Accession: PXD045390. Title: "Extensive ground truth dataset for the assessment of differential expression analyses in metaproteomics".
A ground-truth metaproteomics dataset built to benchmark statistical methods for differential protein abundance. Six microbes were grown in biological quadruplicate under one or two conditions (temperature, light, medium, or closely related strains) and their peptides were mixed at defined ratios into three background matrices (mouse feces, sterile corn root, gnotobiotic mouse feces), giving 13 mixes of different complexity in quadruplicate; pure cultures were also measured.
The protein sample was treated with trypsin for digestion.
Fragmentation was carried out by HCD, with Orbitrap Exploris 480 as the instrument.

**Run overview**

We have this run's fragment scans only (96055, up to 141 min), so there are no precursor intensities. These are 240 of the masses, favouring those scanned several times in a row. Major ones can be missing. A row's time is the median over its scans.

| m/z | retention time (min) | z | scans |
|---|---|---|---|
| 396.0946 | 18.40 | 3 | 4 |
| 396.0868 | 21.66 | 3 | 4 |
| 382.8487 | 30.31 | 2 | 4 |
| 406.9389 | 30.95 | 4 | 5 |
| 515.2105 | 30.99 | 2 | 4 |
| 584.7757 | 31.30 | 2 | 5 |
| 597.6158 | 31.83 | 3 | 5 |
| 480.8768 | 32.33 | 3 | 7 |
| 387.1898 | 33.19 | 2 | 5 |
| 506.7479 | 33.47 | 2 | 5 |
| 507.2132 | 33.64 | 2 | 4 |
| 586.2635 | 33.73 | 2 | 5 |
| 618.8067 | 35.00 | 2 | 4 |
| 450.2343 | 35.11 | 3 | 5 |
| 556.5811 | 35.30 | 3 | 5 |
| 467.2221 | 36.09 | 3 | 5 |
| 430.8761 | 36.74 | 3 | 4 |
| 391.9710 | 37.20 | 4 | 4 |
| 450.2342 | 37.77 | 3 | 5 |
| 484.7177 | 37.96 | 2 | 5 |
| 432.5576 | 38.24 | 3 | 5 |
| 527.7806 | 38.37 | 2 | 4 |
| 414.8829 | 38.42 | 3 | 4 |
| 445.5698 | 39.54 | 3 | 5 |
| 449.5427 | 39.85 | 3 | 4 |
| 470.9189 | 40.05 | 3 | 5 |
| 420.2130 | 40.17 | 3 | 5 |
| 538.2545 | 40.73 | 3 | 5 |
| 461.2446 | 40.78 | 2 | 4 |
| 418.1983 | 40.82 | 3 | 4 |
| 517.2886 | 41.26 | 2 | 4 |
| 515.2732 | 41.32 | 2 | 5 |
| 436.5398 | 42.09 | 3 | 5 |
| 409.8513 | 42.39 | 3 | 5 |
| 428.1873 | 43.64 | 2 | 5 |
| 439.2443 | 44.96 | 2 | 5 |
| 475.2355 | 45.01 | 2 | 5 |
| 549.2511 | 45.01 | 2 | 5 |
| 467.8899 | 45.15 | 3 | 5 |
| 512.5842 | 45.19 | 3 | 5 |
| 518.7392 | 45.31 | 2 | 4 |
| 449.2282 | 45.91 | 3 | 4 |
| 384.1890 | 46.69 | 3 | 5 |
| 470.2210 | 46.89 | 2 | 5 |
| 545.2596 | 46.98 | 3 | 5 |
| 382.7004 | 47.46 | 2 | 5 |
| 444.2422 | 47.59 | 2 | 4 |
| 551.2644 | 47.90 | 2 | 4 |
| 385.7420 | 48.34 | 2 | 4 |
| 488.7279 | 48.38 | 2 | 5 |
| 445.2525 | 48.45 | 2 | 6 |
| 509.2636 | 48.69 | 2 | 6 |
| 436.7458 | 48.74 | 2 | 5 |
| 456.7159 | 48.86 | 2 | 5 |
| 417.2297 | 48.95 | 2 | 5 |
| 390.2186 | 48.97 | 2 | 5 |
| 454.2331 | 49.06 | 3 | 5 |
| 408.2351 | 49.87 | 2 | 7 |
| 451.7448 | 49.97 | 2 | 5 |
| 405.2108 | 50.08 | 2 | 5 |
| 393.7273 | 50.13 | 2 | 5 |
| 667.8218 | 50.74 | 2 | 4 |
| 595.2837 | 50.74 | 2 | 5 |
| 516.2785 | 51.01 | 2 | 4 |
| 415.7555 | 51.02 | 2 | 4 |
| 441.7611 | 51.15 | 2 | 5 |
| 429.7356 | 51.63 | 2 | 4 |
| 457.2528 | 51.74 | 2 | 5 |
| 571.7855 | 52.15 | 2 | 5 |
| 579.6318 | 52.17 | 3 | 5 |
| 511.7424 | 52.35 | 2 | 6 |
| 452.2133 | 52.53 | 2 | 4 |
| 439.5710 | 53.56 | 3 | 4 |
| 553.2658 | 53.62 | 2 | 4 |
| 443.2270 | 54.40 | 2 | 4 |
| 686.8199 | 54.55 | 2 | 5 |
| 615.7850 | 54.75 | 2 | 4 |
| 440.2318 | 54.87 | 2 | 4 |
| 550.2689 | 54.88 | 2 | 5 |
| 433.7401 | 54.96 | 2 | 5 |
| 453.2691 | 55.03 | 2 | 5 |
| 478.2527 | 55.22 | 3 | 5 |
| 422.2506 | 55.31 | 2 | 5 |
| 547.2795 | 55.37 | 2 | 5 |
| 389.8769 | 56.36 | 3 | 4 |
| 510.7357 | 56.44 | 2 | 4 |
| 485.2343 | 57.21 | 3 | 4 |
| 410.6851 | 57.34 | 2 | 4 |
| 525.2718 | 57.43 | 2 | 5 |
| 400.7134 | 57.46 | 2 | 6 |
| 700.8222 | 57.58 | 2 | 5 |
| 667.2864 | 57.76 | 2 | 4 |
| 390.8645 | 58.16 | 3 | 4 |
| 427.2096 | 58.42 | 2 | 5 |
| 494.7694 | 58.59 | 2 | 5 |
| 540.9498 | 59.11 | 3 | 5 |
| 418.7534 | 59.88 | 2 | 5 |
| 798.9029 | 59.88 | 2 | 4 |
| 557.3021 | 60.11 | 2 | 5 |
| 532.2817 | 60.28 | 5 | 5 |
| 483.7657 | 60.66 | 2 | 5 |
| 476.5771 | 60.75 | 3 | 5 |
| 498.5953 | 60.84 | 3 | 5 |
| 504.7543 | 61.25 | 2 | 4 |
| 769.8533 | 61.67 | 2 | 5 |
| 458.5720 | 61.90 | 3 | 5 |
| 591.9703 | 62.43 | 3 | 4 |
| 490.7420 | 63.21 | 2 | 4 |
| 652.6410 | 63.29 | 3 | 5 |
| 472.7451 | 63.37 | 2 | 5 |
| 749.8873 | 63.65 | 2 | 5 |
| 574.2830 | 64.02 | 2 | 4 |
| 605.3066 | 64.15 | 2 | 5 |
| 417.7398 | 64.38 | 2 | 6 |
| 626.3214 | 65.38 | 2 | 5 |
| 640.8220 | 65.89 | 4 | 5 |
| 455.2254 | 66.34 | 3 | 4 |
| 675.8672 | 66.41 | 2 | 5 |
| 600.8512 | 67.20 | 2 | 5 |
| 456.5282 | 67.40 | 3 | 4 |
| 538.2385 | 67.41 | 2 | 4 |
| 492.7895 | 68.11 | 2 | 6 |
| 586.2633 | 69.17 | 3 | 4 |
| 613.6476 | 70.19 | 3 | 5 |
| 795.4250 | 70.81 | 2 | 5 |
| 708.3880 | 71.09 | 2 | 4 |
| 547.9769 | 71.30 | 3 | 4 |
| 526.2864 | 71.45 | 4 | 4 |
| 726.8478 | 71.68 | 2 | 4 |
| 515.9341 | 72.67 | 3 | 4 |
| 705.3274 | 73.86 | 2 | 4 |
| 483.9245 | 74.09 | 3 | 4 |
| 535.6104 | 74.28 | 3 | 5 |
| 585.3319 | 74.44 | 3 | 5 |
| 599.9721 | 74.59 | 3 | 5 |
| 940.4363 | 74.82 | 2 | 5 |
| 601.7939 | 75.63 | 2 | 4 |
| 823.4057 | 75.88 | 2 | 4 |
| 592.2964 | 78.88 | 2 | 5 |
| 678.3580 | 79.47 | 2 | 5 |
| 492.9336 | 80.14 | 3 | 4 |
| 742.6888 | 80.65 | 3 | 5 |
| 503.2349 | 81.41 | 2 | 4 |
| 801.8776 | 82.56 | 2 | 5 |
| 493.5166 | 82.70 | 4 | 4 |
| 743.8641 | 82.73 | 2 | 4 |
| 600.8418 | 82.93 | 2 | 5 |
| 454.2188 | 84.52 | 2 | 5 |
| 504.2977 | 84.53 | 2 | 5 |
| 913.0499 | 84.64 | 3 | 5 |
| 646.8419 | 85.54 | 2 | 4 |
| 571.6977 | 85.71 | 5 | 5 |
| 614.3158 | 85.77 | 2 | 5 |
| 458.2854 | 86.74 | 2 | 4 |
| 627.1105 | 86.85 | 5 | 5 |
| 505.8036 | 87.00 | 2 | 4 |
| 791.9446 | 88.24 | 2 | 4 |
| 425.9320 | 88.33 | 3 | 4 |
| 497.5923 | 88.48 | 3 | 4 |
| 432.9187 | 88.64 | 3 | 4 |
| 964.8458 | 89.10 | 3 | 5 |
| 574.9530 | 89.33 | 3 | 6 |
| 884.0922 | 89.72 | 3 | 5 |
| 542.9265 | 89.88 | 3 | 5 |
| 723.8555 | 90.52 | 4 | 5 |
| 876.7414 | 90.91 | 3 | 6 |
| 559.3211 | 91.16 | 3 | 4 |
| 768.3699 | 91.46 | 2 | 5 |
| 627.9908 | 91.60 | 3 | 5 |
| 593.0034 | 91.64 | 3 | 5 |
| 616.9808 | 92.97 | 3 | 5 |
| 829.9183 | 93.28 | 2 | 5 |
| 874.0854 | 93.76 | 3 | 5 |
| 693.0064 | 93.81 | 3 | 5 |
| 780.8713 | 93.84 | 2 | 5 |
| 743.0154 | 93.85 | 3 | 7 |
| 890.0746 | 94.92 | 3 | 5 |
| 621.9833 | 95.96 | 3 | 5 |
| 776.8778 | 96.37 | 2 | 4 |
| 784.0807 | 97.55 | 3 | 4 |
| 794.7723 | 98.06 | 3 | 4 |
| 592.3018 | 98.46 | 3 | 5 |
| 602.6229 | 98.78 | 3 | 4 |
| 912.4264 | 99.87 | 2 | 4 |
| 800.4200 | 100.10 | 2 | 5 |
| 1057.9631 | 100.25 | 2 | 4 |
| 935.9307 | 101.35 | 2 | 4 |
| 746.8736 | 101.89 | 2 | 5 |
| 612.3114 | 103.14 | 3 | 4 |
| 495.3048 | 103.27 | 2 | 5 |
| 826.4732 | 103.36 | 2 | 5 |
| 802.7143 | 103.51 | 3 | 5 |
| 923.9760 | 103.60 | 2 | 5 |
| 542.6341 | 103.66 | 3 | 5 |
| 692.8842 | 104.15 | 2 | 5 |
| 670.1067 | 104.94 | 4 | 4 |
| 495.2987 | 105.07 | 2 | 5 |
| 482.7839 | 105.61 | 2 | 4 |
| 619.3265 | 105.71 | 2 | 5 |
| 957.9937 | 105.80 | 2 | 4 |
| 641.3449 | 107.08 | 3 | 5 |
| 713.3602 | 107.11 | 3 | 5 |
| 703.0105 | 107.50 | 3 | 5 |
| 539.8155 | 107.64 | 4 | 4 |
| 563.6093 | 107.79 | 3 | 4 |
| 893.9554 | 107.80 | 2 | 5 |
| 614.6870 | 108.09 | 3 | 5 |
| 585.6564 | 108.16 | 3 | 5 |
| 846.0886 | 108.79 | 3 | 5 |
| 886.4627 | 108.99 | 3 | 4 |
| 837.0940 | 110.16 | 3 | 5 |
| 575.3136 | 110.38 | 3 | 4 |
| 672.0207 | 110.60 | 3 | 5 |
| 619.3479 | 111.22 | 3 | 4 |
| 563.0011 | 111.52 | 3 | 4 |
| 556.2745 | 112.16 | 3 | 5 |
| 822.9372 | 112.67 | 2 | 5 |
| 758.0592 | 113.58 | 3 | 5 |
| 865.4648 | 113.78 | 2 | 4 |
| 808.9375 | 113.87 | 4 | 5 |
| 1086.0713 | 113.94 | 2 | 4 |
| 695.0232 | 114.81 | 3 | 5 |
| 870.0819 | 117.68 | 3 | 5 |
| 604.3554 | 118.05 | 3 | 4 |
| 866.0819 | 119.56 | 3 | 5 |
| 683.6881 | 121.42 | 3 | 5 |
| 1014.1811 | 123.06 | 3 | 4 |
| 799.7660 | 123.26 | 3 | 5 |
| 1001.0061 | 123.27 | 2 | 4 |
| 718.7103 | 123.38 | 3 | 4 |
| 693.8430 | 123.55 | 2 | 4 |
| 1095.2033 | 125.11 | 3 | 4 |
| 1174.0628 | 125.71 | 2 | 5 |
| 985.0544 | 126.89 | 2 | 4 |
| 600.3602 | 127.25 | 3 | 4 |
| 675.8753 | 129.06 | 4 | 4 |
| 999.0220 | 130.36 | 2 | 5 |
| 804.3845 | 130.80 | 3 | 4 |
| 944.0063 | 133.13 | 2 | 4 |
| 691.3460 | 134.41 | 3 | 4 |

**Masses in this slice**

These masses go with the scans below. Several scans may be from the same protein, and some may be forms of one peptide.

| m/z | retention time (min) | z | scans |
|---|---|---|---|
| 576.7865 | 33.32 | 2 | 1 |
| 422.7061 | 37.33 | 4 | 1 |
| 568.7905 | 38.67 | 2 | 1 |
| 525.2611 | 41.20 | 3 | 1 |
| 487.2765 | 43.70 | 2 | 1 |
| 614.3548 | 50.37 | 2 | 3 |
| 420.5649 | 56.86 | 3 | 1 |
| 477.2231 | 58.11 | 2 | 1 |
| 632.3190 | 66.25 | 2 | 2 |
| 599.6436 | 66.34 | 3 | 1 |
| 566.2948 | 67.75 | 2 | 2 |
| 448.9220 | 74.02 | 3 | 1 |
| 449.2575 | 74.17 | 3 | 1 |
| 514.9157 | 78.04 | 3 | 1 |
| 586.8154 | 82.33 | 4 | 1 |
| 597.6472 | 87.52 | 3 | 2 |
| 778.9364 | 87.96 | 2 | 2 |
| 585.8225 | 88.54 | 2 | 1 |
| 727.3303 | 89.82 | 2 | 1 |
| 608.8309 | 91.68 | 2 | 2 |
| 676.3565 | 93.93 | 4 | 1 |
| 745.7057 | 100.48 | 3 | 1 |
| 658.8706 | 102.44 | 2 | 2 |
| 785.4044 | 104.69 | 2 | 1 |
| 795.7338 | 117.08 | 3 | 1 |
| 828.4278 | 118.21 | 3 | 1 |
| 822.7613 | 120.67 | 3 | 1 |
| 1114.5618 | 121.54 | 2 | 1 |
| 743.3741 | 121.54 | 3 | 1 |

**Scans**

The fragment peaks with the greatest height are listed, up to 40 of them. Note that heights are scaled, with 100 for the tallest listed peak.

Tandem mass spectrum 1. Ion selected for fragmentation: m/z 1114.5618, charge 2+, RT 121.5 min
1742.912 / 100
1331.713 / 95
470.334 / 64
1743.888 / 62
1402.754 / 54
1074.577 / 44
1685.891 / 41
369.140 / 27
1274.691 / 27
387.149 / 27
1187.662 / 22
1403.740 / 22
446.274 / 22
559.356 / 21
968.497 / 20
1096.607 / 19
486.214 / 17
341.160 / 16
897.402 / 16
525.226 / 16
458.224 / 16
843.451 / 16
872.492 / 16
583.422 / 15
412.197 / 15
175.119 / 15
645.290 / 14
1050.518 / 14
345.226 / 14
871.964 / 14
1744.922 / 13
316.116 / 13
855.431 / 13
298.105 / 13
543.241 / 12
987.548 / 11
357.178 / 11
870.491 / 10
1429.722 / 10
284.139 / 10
Top candidate: EGEAVGPWAGSLSDEALLTGLR - secure
Source protein: 2-oxoisovalerate dehydrogenase subunit alpha (pRL100303, Q1M7K1, Rhizobium johnstonii)
Fragment matches:
y1 175.119
y3 345.226
y4 446.274
y5 559.356
y9 987.548
y10 1074.577
y11 1187.662
y12 1274.691
y13 1331.713
y14 1402.754
y16 1685.891
y16^2 843.451
y17 1742.912
y17^2 871.964
b3 316.116
b4 387.149
b5 486.214
b6 543.241
b9 897.402
b3-H2O 298.105
b4-H2O 369.140
b6-H2O 525.226
a5 458.224
int. PW 284.139
int. GPW 341.160
int. GEAV 357.178
int. GPWA 412.197

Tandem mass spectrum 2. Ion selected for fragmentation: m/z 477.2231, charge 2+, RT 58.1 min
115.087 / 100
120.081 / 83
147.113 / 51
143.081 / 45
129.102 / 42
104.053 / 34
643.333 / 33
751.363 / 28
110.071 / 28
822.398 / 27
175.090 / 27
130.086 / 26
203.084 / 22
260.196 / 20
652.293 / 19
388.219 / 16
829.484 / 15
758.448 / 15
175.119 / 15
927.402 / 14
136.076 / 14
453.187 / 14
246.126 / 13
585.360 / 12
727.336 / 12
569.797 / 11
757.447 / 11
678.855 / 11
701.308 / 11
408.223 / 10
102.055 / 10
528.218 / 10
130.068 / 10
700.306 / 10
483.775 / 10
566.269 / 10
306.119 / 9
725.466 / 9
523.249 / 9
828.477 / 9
Top candidate: MAVEDFGGK - secure
Source protein: Substrate-binding component of ABC transporter (pRL110400, Q1M5Y6, Rhizobium johnstonii)
Fragment matches:
y1 147.113
y4 408.223
y5 523.249
y6 652.293
y7 751.363
y8 822.398
b2 203.084
y1-H2O 129.102
y1-NH3 130.086
a2 175.090
imm(E) 102.055
imm(M) 104.053
imm(F) 120.081

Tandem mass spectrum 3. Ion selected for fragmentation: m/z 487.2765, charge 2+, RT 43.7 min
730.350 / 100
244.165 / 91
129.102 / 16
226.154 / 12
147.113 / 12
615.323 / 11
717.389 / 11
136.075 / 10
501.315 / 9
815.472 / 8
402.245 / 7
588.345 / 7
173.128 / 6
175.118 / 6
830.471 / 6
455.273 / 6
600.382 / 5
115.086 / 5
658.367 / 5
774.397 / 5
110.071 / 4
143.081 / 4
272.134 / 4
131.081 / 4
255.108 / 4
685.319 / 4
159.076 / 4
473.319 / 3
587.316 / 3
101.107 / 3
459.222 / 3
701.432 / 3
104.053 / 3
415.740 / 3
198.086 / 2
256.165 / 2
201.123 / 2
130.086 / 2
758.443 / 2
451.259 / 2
Top candidate: ASGGTVVGAVR - probable
Source protein: Substrate-binding component of ABC transporter (pRL110400, Q1M5Y6, Rhizobium johnstonii)
Fragment matches:
y1 175.118
y4 402.245
y5 501.315
y6 600.382
y7 701.432
y9 815.472
b2 159.076
b3-H2O 198.086
b4-H2O 255.108
a2 131.081

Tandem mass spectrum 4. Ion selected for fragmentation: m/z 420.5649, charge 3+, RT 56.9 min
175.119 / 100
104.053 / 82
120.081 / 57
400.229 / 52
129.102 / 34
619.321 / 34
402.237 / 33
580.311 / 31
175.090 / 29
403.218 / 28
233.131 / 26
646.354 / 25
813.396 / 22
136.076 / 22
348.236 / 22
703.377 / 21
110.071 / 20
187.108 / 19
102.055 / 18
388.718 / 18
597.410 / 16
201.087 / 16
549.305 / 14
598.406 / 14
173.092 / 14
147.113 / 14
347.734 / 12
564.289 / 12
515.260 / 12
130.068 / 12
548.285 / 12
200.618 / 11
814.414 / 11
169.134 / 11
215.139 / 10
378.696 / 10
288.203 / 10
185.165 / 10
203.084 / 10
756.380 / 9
Top candidate: KLFAADVDPQR - favoured
Source protein: 4-aminobutyrate aminotransferase (goaG, Q1MN62, Rhizobium johnstonii), if the peptide is right
Fragment matches:
y1 175.119
y3 400.229
y3^2 200.618
y4 515.260
b6 646.354
imm(F) 120.081

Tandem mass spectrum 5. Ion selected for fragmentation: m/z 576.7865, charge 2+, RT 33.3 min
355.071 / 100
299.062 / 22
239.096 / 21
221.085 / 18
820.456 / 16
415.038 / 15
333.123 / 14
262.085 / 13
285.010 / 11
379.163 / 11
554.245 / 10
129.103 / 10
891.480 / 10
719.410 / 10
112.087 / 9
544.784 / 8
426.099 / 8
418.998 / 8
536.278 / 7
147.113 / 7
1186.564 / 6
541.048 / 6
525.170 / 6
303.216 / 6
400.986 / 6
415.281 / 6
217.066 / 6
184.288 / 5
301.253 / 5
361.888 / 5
Top candidate: M(+15.99)NATSLTDRK - secure
Source protein: 4-aminobutyrate aminotransferase (goaG, Q1MN62, Rhizobium johnstonii)
Fragment matches:
y1 147.113
y2 303.216
y6 719.410
y7 820.456
y8 891.480
b2 262.085
b3 333.123
y1-H2O 129.103
imm(R-NH3) 112.087

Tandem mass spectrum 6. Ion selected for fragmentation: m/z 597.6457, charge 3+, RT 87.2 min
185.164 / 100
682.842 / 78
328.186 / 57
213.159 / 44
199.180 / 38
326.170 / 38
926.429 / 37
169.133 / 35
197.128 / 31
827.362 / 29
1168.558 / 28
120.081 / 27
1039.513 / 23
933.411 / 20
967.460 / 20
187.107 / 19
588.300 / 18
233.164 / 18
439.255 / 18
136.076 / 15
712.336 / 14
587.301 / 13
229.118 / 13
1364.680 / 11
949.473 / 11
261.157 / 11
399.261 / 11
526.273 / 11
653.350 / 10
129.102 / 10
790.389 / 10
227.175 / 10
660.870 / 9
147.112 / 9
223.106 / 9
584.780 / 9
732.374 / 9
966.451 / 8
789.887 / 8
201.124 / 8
Top candidate: VLDVPVEIVDADHQNK - secure
Source protein: Substrate-binding component of ABC transporter (pRL110400, Q1M5Y6, Rhizobium johnstonii)
Fragment matches:
y1 147.112
y2 261.157
y4 526.273
y6 712.336
y7 827.362
y8 926.429
y9 1039.513
y10 1168.558
y10^2 584.780
y12 1364.680
y12^2 682.842
y13^2 732.374
y14^2 789.887
b2 213.159
b3 328.186
y1-H2O 129.102
a2 185.164
int. VP-CO 169.133
int. VP 197.128
int. LD-CO 201.124
int. LD 229.118
int. PVE 326.170
int. PVEI 439.255
int. PVEIVD 653.350
y14^2+i 790.389

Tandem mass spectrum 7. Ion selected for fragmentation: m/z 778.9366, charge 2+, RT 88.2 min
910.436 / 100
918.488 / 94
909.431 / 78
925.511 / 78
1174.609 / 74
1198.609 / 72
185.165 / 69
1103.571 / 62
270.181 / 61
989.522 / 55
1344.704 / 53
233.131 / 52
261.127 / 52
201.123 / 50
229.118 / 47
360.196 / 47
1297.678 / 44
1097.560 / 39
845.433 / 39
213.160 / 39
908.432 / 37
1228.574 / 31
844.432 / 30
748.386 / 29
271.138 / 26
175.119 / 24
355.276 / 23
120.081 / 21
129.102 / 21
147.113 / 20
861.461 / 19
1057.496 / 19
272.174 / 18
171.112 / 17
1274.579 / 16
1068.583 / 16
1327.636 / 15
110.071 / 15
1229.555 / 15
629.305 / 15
Top candidate: VIGLANAGLDTSNAIK - secure
Source protein: Substrate-binding component of ABC transporter (pRL110400, Q1M5Y6, Rhizobium johnstonii)
Fragment matches:
y1 147.113
y7 748.386
y8 861.461
y9 918.488
y10 989.522
y11 1103.571
y12 1174.609
y14 1344.704
b2 213.160
b3 270.181
b14 1297.678
y1-H2O 129.102
y8-NH3 844.432
a2 185.165

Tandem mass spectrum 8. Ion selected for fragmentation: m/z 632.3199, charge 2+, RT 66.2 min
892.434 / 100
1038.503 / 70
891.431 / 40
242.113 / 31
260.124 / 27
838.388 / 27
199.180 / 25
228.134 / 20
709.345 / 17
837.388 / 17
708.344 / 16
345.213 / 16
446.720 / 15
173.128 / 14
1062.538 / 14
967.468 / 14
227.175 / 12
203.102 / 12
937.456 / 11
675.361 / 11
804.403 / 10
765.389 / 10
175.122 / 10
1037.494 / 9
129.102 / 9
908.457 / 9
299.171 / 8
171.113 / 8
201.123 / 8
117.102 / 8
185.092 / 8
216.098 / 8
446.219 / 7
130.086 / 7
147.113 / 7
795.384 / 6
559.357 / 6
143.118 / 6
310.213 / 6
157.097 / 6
Top candidate: TTGLPSAEFANR - probable
Source protein: 4-aminobutyrate aminotransferase (goaG, Q1MN62, Rhizobium johnstonii)
Fragment matches:
y8 891.431
y8^2 446.219
b2 203.102
b3 260.124
b2-H2O 185.092
b3-H2O 242.113

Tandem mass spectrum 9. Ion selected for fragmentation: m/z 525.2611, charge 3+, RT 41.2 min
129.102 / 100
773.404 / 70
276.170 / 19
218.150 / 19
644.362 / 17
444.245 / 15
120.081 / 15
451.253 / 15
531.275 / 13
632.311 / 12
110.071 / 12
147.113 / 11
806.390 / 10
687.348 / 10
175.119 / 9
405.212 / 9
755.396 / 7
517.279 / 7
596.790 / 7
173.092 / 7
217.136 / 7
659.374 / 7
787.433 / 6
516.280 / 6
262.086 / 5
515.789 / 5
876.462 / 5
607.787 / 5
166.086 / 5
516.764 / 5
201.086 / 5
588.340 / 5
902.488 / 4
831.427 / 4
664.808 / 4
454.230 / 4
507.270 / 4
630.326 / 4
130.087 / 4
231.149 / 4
Top candidate: AENAEIWDKEGRR - probable
Source protein: 4-aminobutyrate aminotransferase (goaG, Q1MN62, Rhizobium johnstonii)
Fragment matches:
y1 175.119
y4 517.279
y10^2 630.326
y11^2 687.348
b2 201.086
a2 173.092
Looks chimeric with: FKELSPEAK, 2+, precursor 524.79. Ions: y1 147.113, y2 218.150, b2 276.170, b3 405.212, y4 444.245, y5 531.275, y6 644.362, y7 773.404, b7 831.427

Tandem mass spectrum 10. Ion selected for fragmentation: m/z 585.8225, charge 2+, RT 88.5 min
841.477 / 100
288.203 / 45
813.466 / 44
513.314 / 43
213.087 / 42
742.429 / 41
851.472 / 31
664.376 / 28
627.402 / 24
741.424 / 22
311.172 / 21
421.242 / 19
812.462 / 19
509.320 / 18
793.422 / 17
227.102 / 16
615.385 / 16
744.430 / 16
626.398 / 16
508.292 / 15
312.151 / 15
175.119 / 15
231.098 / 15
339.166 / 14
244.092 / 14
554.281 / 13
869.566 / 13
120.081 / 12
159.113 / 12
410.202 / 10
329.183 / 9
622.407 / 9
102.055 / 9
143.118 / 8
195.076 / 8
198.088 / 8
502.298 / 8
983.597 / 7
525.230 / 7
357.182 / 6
Top candidate: ETVPEIVDIR - secure
Source protein: 4-aminobutyrate aminotransferase (goaG, Q1MN62, Rhizobium johnstonii)
Fragment matches:
y1 175.119
y2 288.203
y4 502.298
y5 615.385
y6 744.430
y7 841.477
y7^2 421.242
b2 231.098
b2-H2O 213.087
a1 102.055
int. PEIVD 554.281
Looks chimeric with: RLPAAIGGDLEGVYVAR, 3+, precursor 586.33. Ions: y4 508.292, b5 509.320, b6 622.407, y6 664.376, y7 793.422, b9 851.472

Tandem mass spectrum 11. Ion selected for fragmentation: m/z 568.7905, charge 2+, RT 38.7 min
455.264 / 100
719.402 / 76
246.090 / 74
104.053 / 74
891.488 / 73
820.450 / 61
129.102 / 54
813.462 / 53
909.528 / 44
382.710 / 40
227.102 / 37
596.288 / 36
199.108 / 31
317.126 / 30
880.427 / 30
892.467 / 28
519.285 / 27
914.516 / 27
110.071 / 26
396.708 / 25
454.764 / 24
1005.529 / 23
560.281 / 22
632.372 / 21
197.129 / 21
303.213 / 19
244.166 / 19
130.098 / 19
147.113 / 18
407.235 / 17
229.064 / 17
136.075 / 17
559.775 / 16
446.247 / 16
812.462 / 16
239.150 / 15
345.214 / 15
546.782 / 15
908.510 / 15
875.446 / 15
Against scan 5, this peptide measures about 15.99 Da lighter. The peaks in common include scan 5's y1, y2, y6, y7 and y8. Shifted by that mass: that scan's b2 to 246.090, b3 to 317.126.
Top candidate: MNATSLTDRK - secure
Source protein: 4-aminobutyrate aminotransferase (goaG, Q1MN62, Rhizobium johnstonii)
Fragment matches:
y1 147.113
y2 303.213
y4 519.285
y5 632.372
y6 719.402
y7 820.450
y8 891.488
y8^2 446.247
y9 1005.529
b2 246.090
b3 317.126
y1-H2O 129.102
b2-NH3 229.064
precursor-NH3^2 560.281
imm(M) 104.053

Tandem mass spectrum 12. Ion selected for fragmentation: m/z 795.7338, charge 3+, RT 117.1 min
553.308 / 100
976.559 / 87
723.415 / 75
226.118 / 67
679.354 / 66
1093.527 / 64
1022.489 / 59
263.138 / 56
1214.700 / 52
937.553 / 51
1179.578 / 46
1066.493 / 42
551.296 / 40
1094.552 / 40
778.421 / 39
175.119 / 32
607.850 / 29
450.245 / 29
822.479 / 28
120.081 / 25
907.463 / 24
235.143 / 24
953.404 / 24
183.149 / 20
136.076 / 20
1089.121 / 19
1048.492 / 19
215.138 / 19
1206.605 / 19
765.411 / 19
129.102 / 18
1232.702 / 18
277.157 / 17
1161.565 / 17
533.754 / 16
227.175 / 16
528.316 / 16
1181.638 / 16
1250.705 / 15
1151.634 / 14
Top candidate: ELC(+57.02)DQHGILLIADEVQTGFAR - secure
Source protein: 4-aminobutyrate aminotransferase (goaG, Q1MN62, Rhizobium johnstonii)
Fragment matches:
y1 175.119
y4 450.245
y5 551.296
y6 679.354
y7 778.421
y8 907.463
y9 1022.489
y10 1093.527
y11 1206.605
b8 953.404
b9 1066.493
b9^2 533.754
b10 1179.578
b9-H2O 1048.492
b10-H2O 1161.565
a2 215.138
int. IL 227.175
imm(F) 120.081

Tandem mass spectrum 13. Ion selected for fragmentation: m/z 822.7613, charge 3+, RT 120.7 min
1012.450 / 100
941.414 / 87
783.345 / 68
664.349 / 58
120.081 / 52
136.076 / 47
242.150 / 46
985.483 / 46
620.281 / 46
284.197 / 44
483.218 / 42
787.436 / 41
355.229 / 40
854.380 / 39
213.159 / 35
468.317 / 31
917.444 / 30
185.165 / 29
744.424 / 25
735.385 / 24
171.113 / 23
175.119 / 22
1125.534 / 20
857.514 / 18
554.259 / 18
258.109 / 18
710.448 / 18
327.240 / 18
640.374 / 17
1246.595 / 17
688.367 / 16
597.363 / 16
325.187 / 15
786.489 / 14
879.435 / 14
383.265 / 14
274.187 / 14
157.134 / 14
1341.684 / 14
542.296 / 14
Top candidate: VAAIIIEPVQGEGGFYSAPAAFMK - probable
Source protein: 4-aminobutyrate aminotransferase (goaG, Q1MN62, Rhizobium johnstonii)
Fragment matches:
y6 664.349
y7 735.385
y9 985.483
y12 1246.595
b2 171.113
b3 242.150
b4 355.229
b5 468.317
b7 710.448
a4 327.240
int. PVQ 325.187
imm(F) 120.081
imm(Y) 136.076
Looks chimeric with: LVAVADAFPQAADAIASAYGC(+57.02)EVR, 3+, precursor 822.41. Ions: y1 175.119, b2 213.159, y2 274.187, b3 284.197, b4 383.265, y5 620.281, y6 783.345, b8 787.436, y7 854.380, y8 941.414, y9 1012.450, y10 1125.534

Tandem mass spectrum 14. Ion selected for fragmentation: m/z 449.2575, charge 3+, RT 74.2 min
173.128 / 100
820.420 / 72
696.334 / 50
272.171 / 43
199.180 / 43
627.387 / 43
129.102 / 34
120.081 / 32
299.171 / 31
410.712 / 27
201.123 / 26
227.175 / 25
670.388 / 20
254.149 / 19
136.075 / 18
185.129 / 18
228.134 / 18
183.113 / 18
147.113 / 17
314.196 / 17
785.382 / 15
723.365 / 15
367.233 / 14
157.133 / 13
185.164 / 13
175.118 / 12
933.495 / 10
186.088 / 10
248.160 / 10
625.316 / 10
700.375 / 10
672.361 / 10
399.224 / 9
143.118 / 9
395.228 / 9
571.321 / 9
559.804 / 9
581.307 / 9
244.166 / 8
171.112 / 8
Top candidate: LNALLPGDFEKK via the M+1 peak - probable; alternatively LNALIPGDFEKK via the M+1 peak - outside chance
Source protein: 4-aminobutyrate aminotransferase (goaG, Q1MN62, Rhizobium johnstonii)
Fragment matches under the best match:
y1 147.113
y6 723.365
y7 820.420
y7^2 410.712
y8 933.495
b2 228.134
b3 299.171
y1-H2O 129.102
b4-NH3 395.228
imm(F) 120.081

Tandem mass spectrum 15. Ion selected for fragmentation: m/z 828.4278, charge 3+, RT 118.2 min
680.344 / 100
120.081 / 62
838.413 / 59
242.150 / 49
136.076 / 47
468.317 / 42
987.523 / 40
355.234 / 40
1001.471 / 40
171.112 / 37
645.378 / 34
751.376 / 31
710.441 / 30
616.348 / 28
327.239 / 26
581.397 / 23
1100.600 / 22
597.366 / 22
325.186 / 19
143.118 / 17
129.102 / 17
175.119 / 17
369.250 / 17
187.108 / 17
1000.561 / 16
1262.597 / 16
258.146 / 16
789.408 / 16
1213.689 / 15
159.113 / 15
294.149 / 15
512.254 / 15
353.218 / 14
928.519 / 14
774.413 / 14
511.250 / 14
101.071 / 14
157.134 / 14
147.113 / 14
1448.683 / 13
Top candidate: VAAIIIEPVQGEGGFYSAPAAFM(+15.99)K via the M+1 peak - secure
Source protein: 4-aminobutyrate aminotransferase (goaG, Q1MN62, Rhizobium johnstonii)
Fragment matches:
y1 147.113
y2 294.149
y4 512.254
y6 680.344
y7 751.376
y8 838.413
y9 1001.471
y12 1262.597
b2 171.112
b3 242.150
b4 355.234
b5 468.317
b6 581.397
b7 710.441
y1-H2O 129.102
y6-CH4SO 616.348
y8-CH4SO 774.413
a2 143.118
a4 327.239
int. PVQ 325.186
int. AAII 369.250
int. PVQGE 511.250
imm(Q) 101.071
imm(F) 120.081
imm(Y) 136.076

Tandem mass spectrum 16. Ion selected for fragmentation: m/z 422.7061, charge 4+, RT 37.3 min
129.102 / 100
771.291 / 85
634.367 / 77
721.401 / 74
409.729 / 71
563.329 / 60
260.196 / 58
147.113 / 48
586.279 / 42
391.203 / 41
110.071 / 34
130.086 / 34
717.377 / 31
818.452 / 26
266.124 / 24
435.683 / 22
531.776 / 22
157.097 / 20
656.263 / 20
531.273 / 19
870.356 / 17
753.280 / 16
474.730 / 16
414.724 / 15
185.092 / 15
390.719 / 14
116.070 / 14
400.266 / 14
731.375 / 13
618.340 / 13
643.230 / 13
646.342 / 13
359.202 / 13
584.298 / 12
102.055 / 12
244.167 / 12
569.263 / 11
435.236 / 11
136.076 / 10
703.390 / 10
Top candidate: VGAHSTSDDPSAYRPK - secure
Source protein: 2-oxoisovalerate dehydrogenase subunit alpha (pRL100303, Q1M7K1, Rhizobium johnstonii)
Fragment matches:
y1 147.113
y2 244.167
y3 400.266
y4 563.329
y5 634.367
y6 721.401
y7 818.452
y7^2 409.729
b2 157.097
b9 870.356
b9^2 435.683
y1-NH3 130.086
y6-H2O 703.390
a2 129.102
int. PS 185.092
int. GAH 266.124
imm(H) 110.071
imm(Y) 136.076

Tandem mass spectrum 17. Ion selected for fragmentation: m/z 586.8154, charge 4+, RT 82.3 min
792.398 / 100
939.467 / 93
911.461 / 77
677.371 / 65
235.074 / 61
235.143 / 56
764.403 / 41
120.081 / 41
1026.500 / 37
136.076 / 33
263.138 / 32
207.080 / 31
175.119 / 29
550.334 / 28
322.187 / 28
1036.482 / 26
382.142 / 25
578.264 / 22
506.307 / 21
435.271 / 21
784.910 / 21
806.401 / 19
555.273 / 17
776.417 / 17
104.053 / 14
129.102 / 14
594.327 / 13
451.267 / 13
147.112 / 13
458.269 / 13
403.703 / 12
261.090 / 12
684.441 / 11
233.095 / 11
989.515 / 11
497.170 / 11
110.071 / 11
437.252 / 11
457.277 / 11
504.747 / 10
Top candidate: LSLHVPEPAVRPGGQPDFSNVK - probable
Source protein: 2-oxoisovalerate dehydrogenase subunit alpha (pRL100303, Q1M7K1, Rhizobium johnstonii)
Fragment matches:
y1 147.112
y5 594.327
y7 806.401
y7^2 403.703
y15^2 784.910
b4 451.267
b5 550.334
b7 776.417
b8^2 437.252
y1-H2O 129.102
imm(H) 110.071
imm(F) 120.081

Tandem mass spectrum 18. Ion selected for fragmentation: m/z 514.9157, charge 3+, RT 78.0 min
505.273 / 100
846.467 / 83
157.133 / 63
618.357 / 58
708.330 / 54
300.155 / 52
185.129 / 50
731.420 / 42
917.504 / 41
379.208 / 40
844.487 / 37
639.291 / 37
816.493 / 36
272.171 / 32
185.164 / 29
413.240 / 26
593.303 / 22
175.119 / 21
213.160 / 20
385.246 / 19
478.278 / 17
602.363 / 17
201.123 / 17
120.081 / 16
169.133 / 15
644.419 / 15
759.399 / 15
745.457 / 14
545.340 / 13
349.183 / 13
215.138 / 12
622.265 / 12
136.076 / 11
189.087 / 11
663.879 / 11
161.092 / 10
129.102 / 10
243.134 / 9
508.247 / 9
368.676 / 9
Top candidate: QLHEMPVDDVFGR - secure
Source protein: Substrate-binding component of ABC transporter (pRL110400, Q1M5Y6, Rhizobium johnstonii)
Fragment matches:
y1 175.119
y4 478.278
y5 593.303
y6 708.330
b3 379.208
b4 508.247
b5 639.291
b6^2 368.676
b5-NH3 622.265
imm(F) 120.081
Looks chimeric with: IADLLGVSSR, 2+, precursor 515.80. Ions: b2 185.129, b3 300.155, y3 349.183, b4 413.240, y5 505.273, y6 618.357, y8 846.467, y9 917.504

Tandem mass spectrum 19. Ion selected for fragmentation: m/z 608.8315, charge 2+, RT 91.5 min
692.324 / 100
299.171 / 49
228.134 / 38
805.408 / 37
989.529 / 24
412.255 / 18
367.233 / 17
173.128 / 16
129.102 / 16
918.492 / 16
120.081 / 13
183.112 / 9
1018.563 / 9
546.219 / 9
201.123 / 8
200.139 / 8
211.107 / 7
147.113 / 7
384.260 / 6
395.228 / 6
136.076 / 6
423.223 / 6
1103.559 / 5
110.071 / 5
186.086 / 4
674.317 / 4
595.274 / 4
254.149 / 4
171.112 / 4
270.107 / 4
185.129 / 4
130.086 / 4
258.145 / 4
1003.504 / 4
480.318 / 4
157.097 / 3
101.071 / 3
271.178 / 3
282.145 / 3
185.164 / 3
Top candidate: LNALLPGDFEK - uncertain; alternatively LNALIPGDFEK - uncertain
Source protein: 4-aminobutyrate aminotransferase (goaG, Q1MN62, Rhizobium johnstonii)
Fragment matches under the best match:
y1 147.113
y3 423.223
y5 595.274
y6 692.324
y7 805.408
y8 918.492
y9 989.529
b2 228.134
b3 299.171
b4 412.255
y1-H2O 129.102
y1-NH3 130.086
y2-H2O 258.145
y6-H2O 674.317
b2-NH3 211.107
b3-NH3 282.145
b4-NH3 395.228
a2 200.139
a3 271.178
a4 384.260
int. AL 185.129
int. NA 186.086
int. PGD 270.107
int. PGDFE 546.219
imm(F) 120.081

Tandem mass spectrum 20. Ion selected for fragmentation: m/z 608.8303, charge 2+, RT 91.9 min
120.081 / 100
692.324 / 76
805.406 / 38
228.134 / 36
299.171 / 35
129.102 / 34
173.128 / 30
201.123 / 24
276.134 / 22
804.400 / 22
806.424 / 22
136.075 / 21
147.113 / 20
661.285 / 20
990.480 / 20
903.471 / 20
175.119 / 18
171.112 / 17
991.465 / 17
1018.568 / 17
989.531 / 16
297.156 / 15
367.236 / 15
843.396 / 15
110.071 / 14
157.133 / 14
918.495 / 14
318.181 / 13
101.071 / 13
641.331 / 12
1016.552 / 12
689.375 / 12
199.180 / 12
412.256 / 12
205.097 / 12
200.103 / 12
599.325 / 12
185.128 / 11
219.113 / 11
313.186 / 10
Top candidate: LNALLPGDFEK - uncertain; alternatively LNALIPGDFEK - uncertain
Source protein: 4-aminobutyrate aminotransferase (goaG, Q1MN62, Rhizobium johnstonii)
Fragment matches under the best match:
y1 147.113
y6 692.324
y7 805.406
y8 918.495
y9 989.531
b2 228.134
b3 299.171
b4 412.256
y1-H2O 129.102
imm(F) 120.081

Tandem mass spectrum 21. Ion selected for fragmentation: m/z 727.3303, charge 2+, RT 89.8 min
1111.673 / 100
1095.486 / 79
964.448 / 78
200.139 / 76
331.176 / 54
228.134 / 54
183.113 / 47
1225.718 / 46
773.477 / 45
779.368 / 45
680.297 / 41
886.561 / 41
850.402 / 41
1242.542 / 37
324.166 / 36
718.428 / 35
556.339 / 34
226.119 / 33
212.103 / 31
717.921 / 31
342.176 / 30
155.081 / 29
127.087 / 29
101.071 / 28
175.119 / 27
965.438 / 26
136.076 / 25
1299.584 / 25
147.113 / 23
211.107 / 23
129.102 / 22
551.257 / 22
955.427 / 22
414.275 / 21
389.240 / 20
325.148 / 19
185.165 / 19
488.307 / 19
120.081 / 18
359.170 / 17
Top candidate: GPGFMNAVEFNDR - secure
Source protein: 4-aminobutyrate aminotransferase (goaG, Q1MN62, Rhizobium johnstonii)
Fragment matches:
y1 175.119
y4 551.257
y5 680.297
y6 779.368
y7 850.402
y8 964.448
y9 1095.486
y11 1299.584
b2 155.081
b3 212.103
b4 359.170
a2 127.087
a4 331.176
imm(F) 120.081
Looks chimeric with: QVNPQLSVVVLEK, 2+, precursor 726.93. Ions: y1 147.113, b2 228.134, b3 342.176, y3 389.240, y4 488.307, y7 773.477, y8 886.561, y10 1111.673, y11 1225.718

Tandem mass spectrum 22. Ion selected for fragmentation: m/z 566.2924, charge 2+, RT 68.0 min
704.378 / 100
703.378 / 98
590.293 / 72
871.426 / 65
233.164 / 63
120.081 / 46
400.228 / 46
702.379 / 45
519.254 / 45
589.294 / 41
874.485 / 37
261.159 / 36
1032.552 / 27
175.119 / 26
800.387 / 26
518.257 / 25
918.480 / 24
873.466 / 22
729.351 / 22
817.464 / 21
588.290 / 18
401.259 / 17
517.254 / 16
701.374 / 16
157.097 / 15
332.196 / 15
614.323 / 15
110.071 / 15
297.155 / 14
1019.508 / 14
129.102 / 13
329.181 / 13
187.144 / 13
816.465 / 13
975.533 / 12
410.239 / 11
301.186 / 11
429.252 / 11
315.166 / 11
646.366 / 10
Top candidate: LFAADVDPQR - secure
Source protein: 4-aminobutyrate aminotransferase (goaG, Q1MN62, Rhizobium johnstonii)
Fragment matches:
y1 175.119
y3 400.228
y5 614.323
y6 729.351
y7 800.387
y8 871.426
b2 261.159
b3 332.196
b5 518.257
a2 233.164
imm(F) 120.081
Looks chimeric with: VGTGIIAGGPMR, 2+, precursor 564.81. Ions: b2 157.097, b4 315.166, y5 517.254, y6 588.290, y7 701.374

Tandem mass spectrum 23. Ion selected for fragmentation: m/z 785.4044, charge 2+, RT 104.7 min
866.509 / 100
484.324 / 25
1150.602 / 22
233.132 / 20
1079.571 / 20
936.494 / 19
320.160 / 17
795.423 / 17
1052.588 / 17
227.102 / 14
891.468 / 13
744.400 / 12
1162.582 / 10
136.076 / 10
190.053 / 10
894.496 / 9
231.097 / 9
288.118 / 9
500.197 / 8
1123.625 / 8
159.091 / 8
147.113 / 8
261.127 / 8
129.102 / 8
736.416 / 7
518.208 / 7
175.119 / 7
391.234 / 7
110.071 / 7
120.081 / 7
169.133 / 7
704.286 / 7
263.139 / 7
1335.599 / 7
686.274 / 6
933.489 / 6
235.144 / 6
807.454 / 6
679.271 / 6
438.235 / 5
Top candidate: TESEAWPLGDPVLR - probable
Source protein: 2-oxoisovalerate dehydrogenase subunit alpha (pRL100303, Q1M7K1, Rhizobium johnstonii)
Fragment matches:
y1 175.119
y4 484.324
y8 866.509
y9 1052.588
y10 1123.625
b2 231.097
b5 518.208
b6 704.286
b5-H2O 500.197
b6-H2O 686.274
int. SEA 288.118
imm(W) 159.091
Looks chimeric with: WIHSIVAEPEIGQVYEGTVVK, 3+, precursor 785.42. Ions: y1 147.113, b6 736.416, y7 795.423, b7 807.454, y8 894.496, b8 936.494, y10 1079.571, b10 1162.582

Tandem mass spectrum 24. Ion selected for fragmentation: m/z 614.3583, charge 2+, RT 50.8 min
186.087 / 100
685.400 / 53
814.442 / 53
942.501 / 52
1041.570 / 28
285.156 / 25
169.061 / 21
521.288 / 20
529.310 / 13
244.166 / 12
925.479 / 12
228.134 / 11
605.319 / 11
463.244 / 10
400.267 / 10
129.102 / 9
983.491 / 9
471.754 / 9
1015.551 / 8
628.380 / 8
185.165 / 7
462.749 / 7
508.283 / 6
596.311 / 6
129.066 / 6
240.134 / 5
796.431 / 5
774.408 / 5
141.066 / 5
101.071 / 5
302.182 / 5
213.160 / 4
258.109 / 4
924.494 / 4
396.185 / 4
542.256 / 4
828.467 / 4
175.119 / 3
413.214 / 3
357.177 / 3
Top candidate: VIAAVKDQLDR - probable
Source protein: 4-aminobutyrate aminotransferase (goaG, Q1MN62, Rhizobium johnstonii)
Fragment matches:
y1 175.119
y6 774.408
y9 1015.551
y9^2 508.283
b2 213.160
a2 185.165
imm(Q) 101.071

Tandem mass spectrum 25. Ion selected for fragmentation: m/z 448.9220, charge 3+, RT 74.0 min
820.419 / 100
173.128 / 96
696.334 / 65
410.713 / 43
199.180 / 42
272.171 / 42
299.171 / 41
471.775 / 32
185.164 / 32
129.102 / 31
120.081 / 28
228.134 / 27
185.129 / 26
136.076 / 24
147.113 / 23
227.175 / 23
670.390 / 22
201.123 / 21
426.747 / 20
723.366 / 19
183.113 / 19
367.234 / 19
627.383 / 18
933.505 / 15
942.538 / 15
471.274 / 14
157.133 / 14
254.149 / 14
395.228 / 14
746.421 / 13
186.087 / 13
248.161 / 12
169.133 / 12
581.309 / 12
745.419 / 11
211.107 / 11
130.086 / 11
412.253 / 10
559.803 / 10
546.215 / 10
Top candidate: LNALLPGDFEKK - uncertain; alternatively LNALIPGDFEKK - uncertain
Source protein: 4-aminobutyrate aminotransferase (goaG, Q1MN62, Rhizobium johnstonii)
Fragment matches under the best match:
y1 147.113
y6 723.366
y7 820.419
y7^2 410.713
y8 933.505
b2 228.134
b3 299.171
b4 412.253
y1-H2O 129.102
y1-NH3 130.086
b2-NH3 211.107
b4-NH3 395.228
int. PGDFE 546.215
imm(F) 120.081

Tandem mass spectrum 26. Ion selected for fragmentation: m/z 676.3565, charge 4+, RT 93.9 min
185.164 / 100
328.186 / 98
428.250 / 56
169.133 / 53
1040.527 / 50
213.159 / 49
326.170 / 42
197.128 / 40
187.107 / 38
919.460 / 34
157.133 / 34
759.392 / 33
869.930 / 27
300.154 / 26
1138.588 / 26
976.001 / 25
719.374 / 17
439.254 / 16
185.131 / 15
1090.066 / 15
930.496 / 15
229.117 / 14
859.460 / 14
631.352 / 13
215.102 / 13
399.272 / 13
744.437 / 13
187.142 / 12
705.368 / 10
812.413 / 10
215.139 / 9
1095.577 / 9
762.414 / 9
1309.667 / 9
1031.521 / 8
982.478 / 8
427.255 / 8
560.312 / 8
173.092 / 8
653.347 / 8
Against scan 6, the neutral mass is about 911.48 Da heavier. Shared peaks include that scan's b2 and b3. Shifted by that mass, divided by the ion's charge: that scan's y10^2 to 1040.527 (y19^2 here), y12^2 to 1138.588 (y21^2 here).
Top candidate: VLDVPVEIVDADHQNKADIASNIAR - secure
Source protein: Substrate-binding component of ABC transporter (pRL110400, Q1M5Y6, Rhizobium johnstonii)
Fragment matches:
y5 560.312
y6 631.352
y7 744.437
y8 859.460
y9 930.496
y13^2 719.374
y15^2 812.413
y16^2 869.930
y17^2 919.460
y18^2 976.001
y19^2 1040.527
y20^2 1090.066
y21^2 1138.588
y21^3 759.392
b2 213.159
b3 328.186
b4 427.255
y19-H2O^2 1031.521
a2 185.164
int. VP-CO 169.133
int. DV-CO 187.107
int. VP 197.128
int. DV 215.102
int. LD 229.117
int. ADI 300.154
int. PVE 326.170
int. KADI 428.250
int. PVEI 439.254
int. PVEIVD 653.347

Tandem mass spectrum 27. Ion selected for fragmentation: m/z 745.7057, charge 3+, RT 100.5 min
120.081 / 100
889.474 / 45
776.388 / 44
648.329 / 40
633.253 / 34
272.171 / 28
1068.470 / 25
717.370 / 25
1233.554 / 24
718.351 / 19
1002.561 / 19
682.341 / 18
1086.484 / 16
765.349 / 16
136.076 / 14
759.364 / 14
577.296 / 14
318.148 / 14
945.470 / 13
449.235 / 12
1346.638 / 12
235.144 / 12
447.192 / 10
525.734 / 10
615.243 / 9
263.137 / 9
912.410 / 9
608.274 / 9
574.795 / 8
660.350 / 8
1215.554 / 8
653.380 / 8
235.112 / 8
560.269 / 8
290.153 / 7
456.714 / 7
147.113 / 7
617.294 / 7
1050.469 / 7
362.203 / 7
Top candidate: HPLSSQDFSSFLLQAQSSGAK - secure
Source protein: Substrate-binding component of ABC transporter (pRL110400, Q1M5Y6, Rhizobium johnstonii)
Fragment matches:
y1 147.113
y4 362.203
y5 449.235
y6 577.296
y7 648.329
y8 776.388
y9 889.474
y10 1002.561
b7 765.349
b8^2 456.714
b10 1086.484
b11 1233.554
b12 1346.638
y6-NH3 560.269
y8-NH3 759.364
b10-H2O 1068.470
b11-H2O^2 608.274
imm(F) 120.081

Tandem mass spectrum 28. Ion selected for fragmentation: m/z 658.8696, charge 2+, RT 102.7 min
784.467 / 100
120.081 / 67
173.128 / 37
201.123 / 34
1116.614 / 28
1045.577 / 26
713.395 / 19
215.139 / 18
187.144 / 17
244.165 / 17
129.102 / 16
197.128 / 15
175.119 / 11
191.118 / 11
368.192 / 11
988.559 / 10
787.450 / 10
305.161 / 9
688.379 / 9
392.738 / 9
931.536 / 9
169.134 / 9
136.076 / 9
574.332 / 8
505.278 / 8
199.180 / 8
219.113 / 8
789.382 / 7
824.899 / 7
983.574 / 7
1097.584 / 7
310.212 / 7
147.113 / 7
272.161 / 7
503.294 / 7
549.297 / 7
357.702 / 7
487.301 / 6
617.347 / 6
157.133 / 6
Top candidate: SLAGGFPLAAVTGR - secure
Source protein: 4-aminobutyrate aminotransferase (goaG, Q1MN62, Rhizobium johnstonii)
Fragment matches:
y1 175.119
y5 503.294
y6 574.332
y8 784.467
y8^2 392.738
y9 931.536
y10 988.559
y11 1045.577
y12 1116.614
b2 201.123
b3 272.161
b5-H2O 368.192
a2 173.128
a3 244.165
imm(F) 120.081

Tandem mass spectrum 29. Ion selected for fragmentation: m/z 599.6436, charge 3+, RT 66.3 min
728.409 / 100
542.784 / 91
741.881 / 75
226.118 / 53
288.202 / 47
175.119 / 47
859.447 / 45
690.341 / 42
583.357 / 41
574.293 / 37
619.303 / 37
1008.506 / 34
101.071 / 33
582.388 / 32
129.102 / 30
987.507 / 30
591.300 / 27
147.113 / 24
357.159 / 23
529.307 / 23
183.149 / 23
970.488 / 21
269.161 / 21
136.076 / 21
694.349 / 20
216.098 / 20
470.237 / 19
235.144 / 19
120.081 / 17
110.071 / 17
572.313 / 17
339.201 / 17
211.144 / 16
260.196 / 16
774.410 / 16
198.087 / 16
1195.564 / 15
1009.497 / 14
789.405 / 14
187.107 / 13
Top candidate: AGSVPRPEVDVASEDIR - probable
Source protein: 2-oxoisovalerate dehydrogenase subunit alpha (pRL100303, Q1M7K1, Rhizobium johnstonii)
Fragment matches:
y1 175.119
y2 288.202
y5 619.303
y6 690.341
y7 789.405
y13^2 741.881
b3 216.098
b10 1008.506
b3-H2O 198.087
a2 101.071
int. PRPEVD 694.349
Looks chimeric with: LPQMPAYHLK, 2+, precursor 599.33. Ions: y1 147.113, b2 211.144, y2 260.196, b3 339.201, y6 728.409, y7 859.447, y8 987.507

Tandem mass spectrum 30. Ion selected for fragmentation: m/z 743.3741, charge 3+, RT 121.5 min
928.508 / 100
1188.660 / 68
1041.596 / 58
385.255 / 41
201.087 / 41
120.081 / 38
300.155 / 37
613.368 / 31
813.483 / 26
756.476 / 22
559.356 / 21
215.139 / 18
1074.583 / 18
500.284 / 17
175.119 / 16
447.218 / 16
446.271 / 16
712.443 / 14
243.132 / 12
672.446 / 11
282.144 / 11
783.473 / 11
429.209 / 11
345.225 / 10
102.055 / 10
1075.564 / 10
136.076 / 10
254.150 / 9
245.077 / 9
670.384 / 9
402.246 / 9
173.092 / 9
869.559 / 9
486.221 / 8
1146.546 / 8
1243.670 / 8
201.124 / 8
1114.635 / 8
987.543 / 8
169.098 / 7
The same neutral mass as scan 1, at another charge and at about the same time. Shared peaks include scan 1's b5, y1, y3, y4, y5, y9 and y10.
Top candidate: EGEAVGPWAGSLSDEALLTGLR - probable
Source protein: 2-oxoisovalerate dehydrogenase subunit alpha (pRL100303, Q1M7K1, Rhizobium johnstonii)
Fragment matches:
y1 175.119
y3 345.225
y4 446.271
y5 559.356
y6 672.446
y9 987.543
y10 1074.583
b5 486.221
a1 102.055

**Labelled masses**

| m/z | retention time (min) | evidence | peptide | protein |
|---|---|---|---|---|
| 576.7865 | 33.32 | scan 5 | M(+15.99)NATSLTDRK | goaG |
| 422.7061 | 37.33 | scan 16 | VGAHSTSDDPSAYRPK | 2-oxoisovalerate dehydrogenase subunit alpha (Q1M7K1) |
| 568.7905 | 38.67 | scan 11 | MNATSLTDRK | goaG |
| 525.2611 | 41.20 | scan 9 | AENAEIWDKEGRR | goaG |
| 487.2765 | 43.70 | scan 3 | ASGGTVVGAVR | Substrate-binding component of ABC transporter (Q1M5Y6) |
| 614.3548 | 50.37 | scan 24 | VIAAVKDQLDR | goaG |
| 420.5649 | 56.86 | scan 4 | KLFAADVDPQR (uncertain) | goaG, if the peptide is right |
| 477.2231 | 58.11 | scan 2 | MAVEDFGGK | Substrate-binding component of ABC transporter (Q1M5Y6) |
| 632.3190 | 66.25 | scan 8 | TTGLPSAEFANR | goaG |
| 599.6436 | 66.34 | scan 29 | AGSVPRPEVDVASEDIR | 2-oxoisovalerate dehydrogenase subunit alpha (Q1M7K1) |
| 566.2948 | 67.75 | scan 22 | LFAADVDPQR | goaG |
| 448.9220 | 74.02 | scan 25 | LNALLPGDFEKK (I or L uncertain) | goaG |
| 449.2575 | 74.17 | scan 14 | LNALLPGDFEKK via the M+1 peak | goaG |
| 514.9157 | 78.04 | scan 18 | QLHEMPVDDVFGR | Substrate-binding component of ABC transporter (Q1M5Y6) |
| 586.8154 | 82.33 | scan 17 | LSLHVPEPAVRPGGQPDFSNVK | 2-oxoisovalerate dehydrogenase subunit alpha (Q1M7K1) |
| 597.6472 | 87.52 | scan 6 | VLDVPVEIVDADHQNK | Substrate-binding component of ABC transporter (Q1M5Y6) |
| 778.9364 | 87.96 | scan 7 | VIGLANAGLDTSNAIK | Substrate-binding component of ABC transporter (Q1M5Y6) |
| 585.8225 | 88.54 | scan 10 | ETVPEIVDIR | goaG |
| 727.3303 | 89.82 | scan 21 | GPGFMNAVEFNDR | goaG |
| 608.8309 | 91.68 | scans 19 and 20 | LNALLPGDFEK (I or L uncertain) | goaG |
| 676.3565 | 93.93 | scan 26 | VLDVPVEIVDADHQNKADIASNIAR | Substrate-binding component of ABC transporter (Q1M5Y6) |
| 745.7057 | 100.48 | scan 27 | HPLSSQDFSSFLLQAQSSGAK | Substrate-binding component of ABC transporter (Q1M5Y6) |
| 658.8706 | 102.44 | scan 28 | SLAGGFPLAAVTGR | goaG |
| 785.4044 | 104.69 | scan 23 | TESEAWPLGDPVLR | 2-oxoisovalerate dehydrogenase subunit alpha (Q1M7K1) |
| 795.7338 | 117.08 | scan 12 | ELC(+57.02)DQHGILLIADEVQTGFAR | goaG |
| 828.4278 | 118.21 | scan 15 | VAAIIIEPVQGEGGFYSAPAAFM(+15.99)K via the M+1 peak | goaG |
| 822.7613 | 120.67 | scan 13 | VAAIIIEPVQGEGGFYSAPAAFMK | goaG |
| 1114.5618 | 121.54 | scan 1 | EGEAVGPWAGSLSDEALLTGLR | 2-oxoisovalerate dehydrogenase subunit alpha (Q1M7K1) |
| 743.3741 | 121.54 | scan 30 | EGEAVGPWAGSLSDEALLTGLR | 2-oxoisovalerate dehydrogenase subunit alpha (Q1M7K1) |

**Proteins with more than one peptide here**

- Scans 1, 16, 17, 23, 29 and 30: 5 peptides of 2-oxoisovalerate dehydrogenase subunit alpha (pRL100303, Q1M7K1, Rhizobium johnstonii). These scans cover residues 7-28, 32-48, 61-82 and 309-338 of its 410 residues.
- Scans 2, 3, 6, 7, 18, 26 and 27: 7 peptides of Substrate-binding component of ABC transporter (pRL110400, Q1M5Y6, Rhizobium johnstonii). These scans cover residues 55-88, 190-237 and 333-345 of its 401 residues.
- Scans 5, 8, 9, 10, 11, 12, 13, 14, 15, 19, 20, 21, 22, 24, 25 and 28: 12 peptides of 4-aminobutyrate aminotransferase (goaG, Q1MN62, Rhizobium johnstonii). These scans cover residues 1-10, 29-41, 61-71, 92-103, 189-222, 226-246, 268-281 and 339-373 of its 426 residues. Scan 4 may belong here too.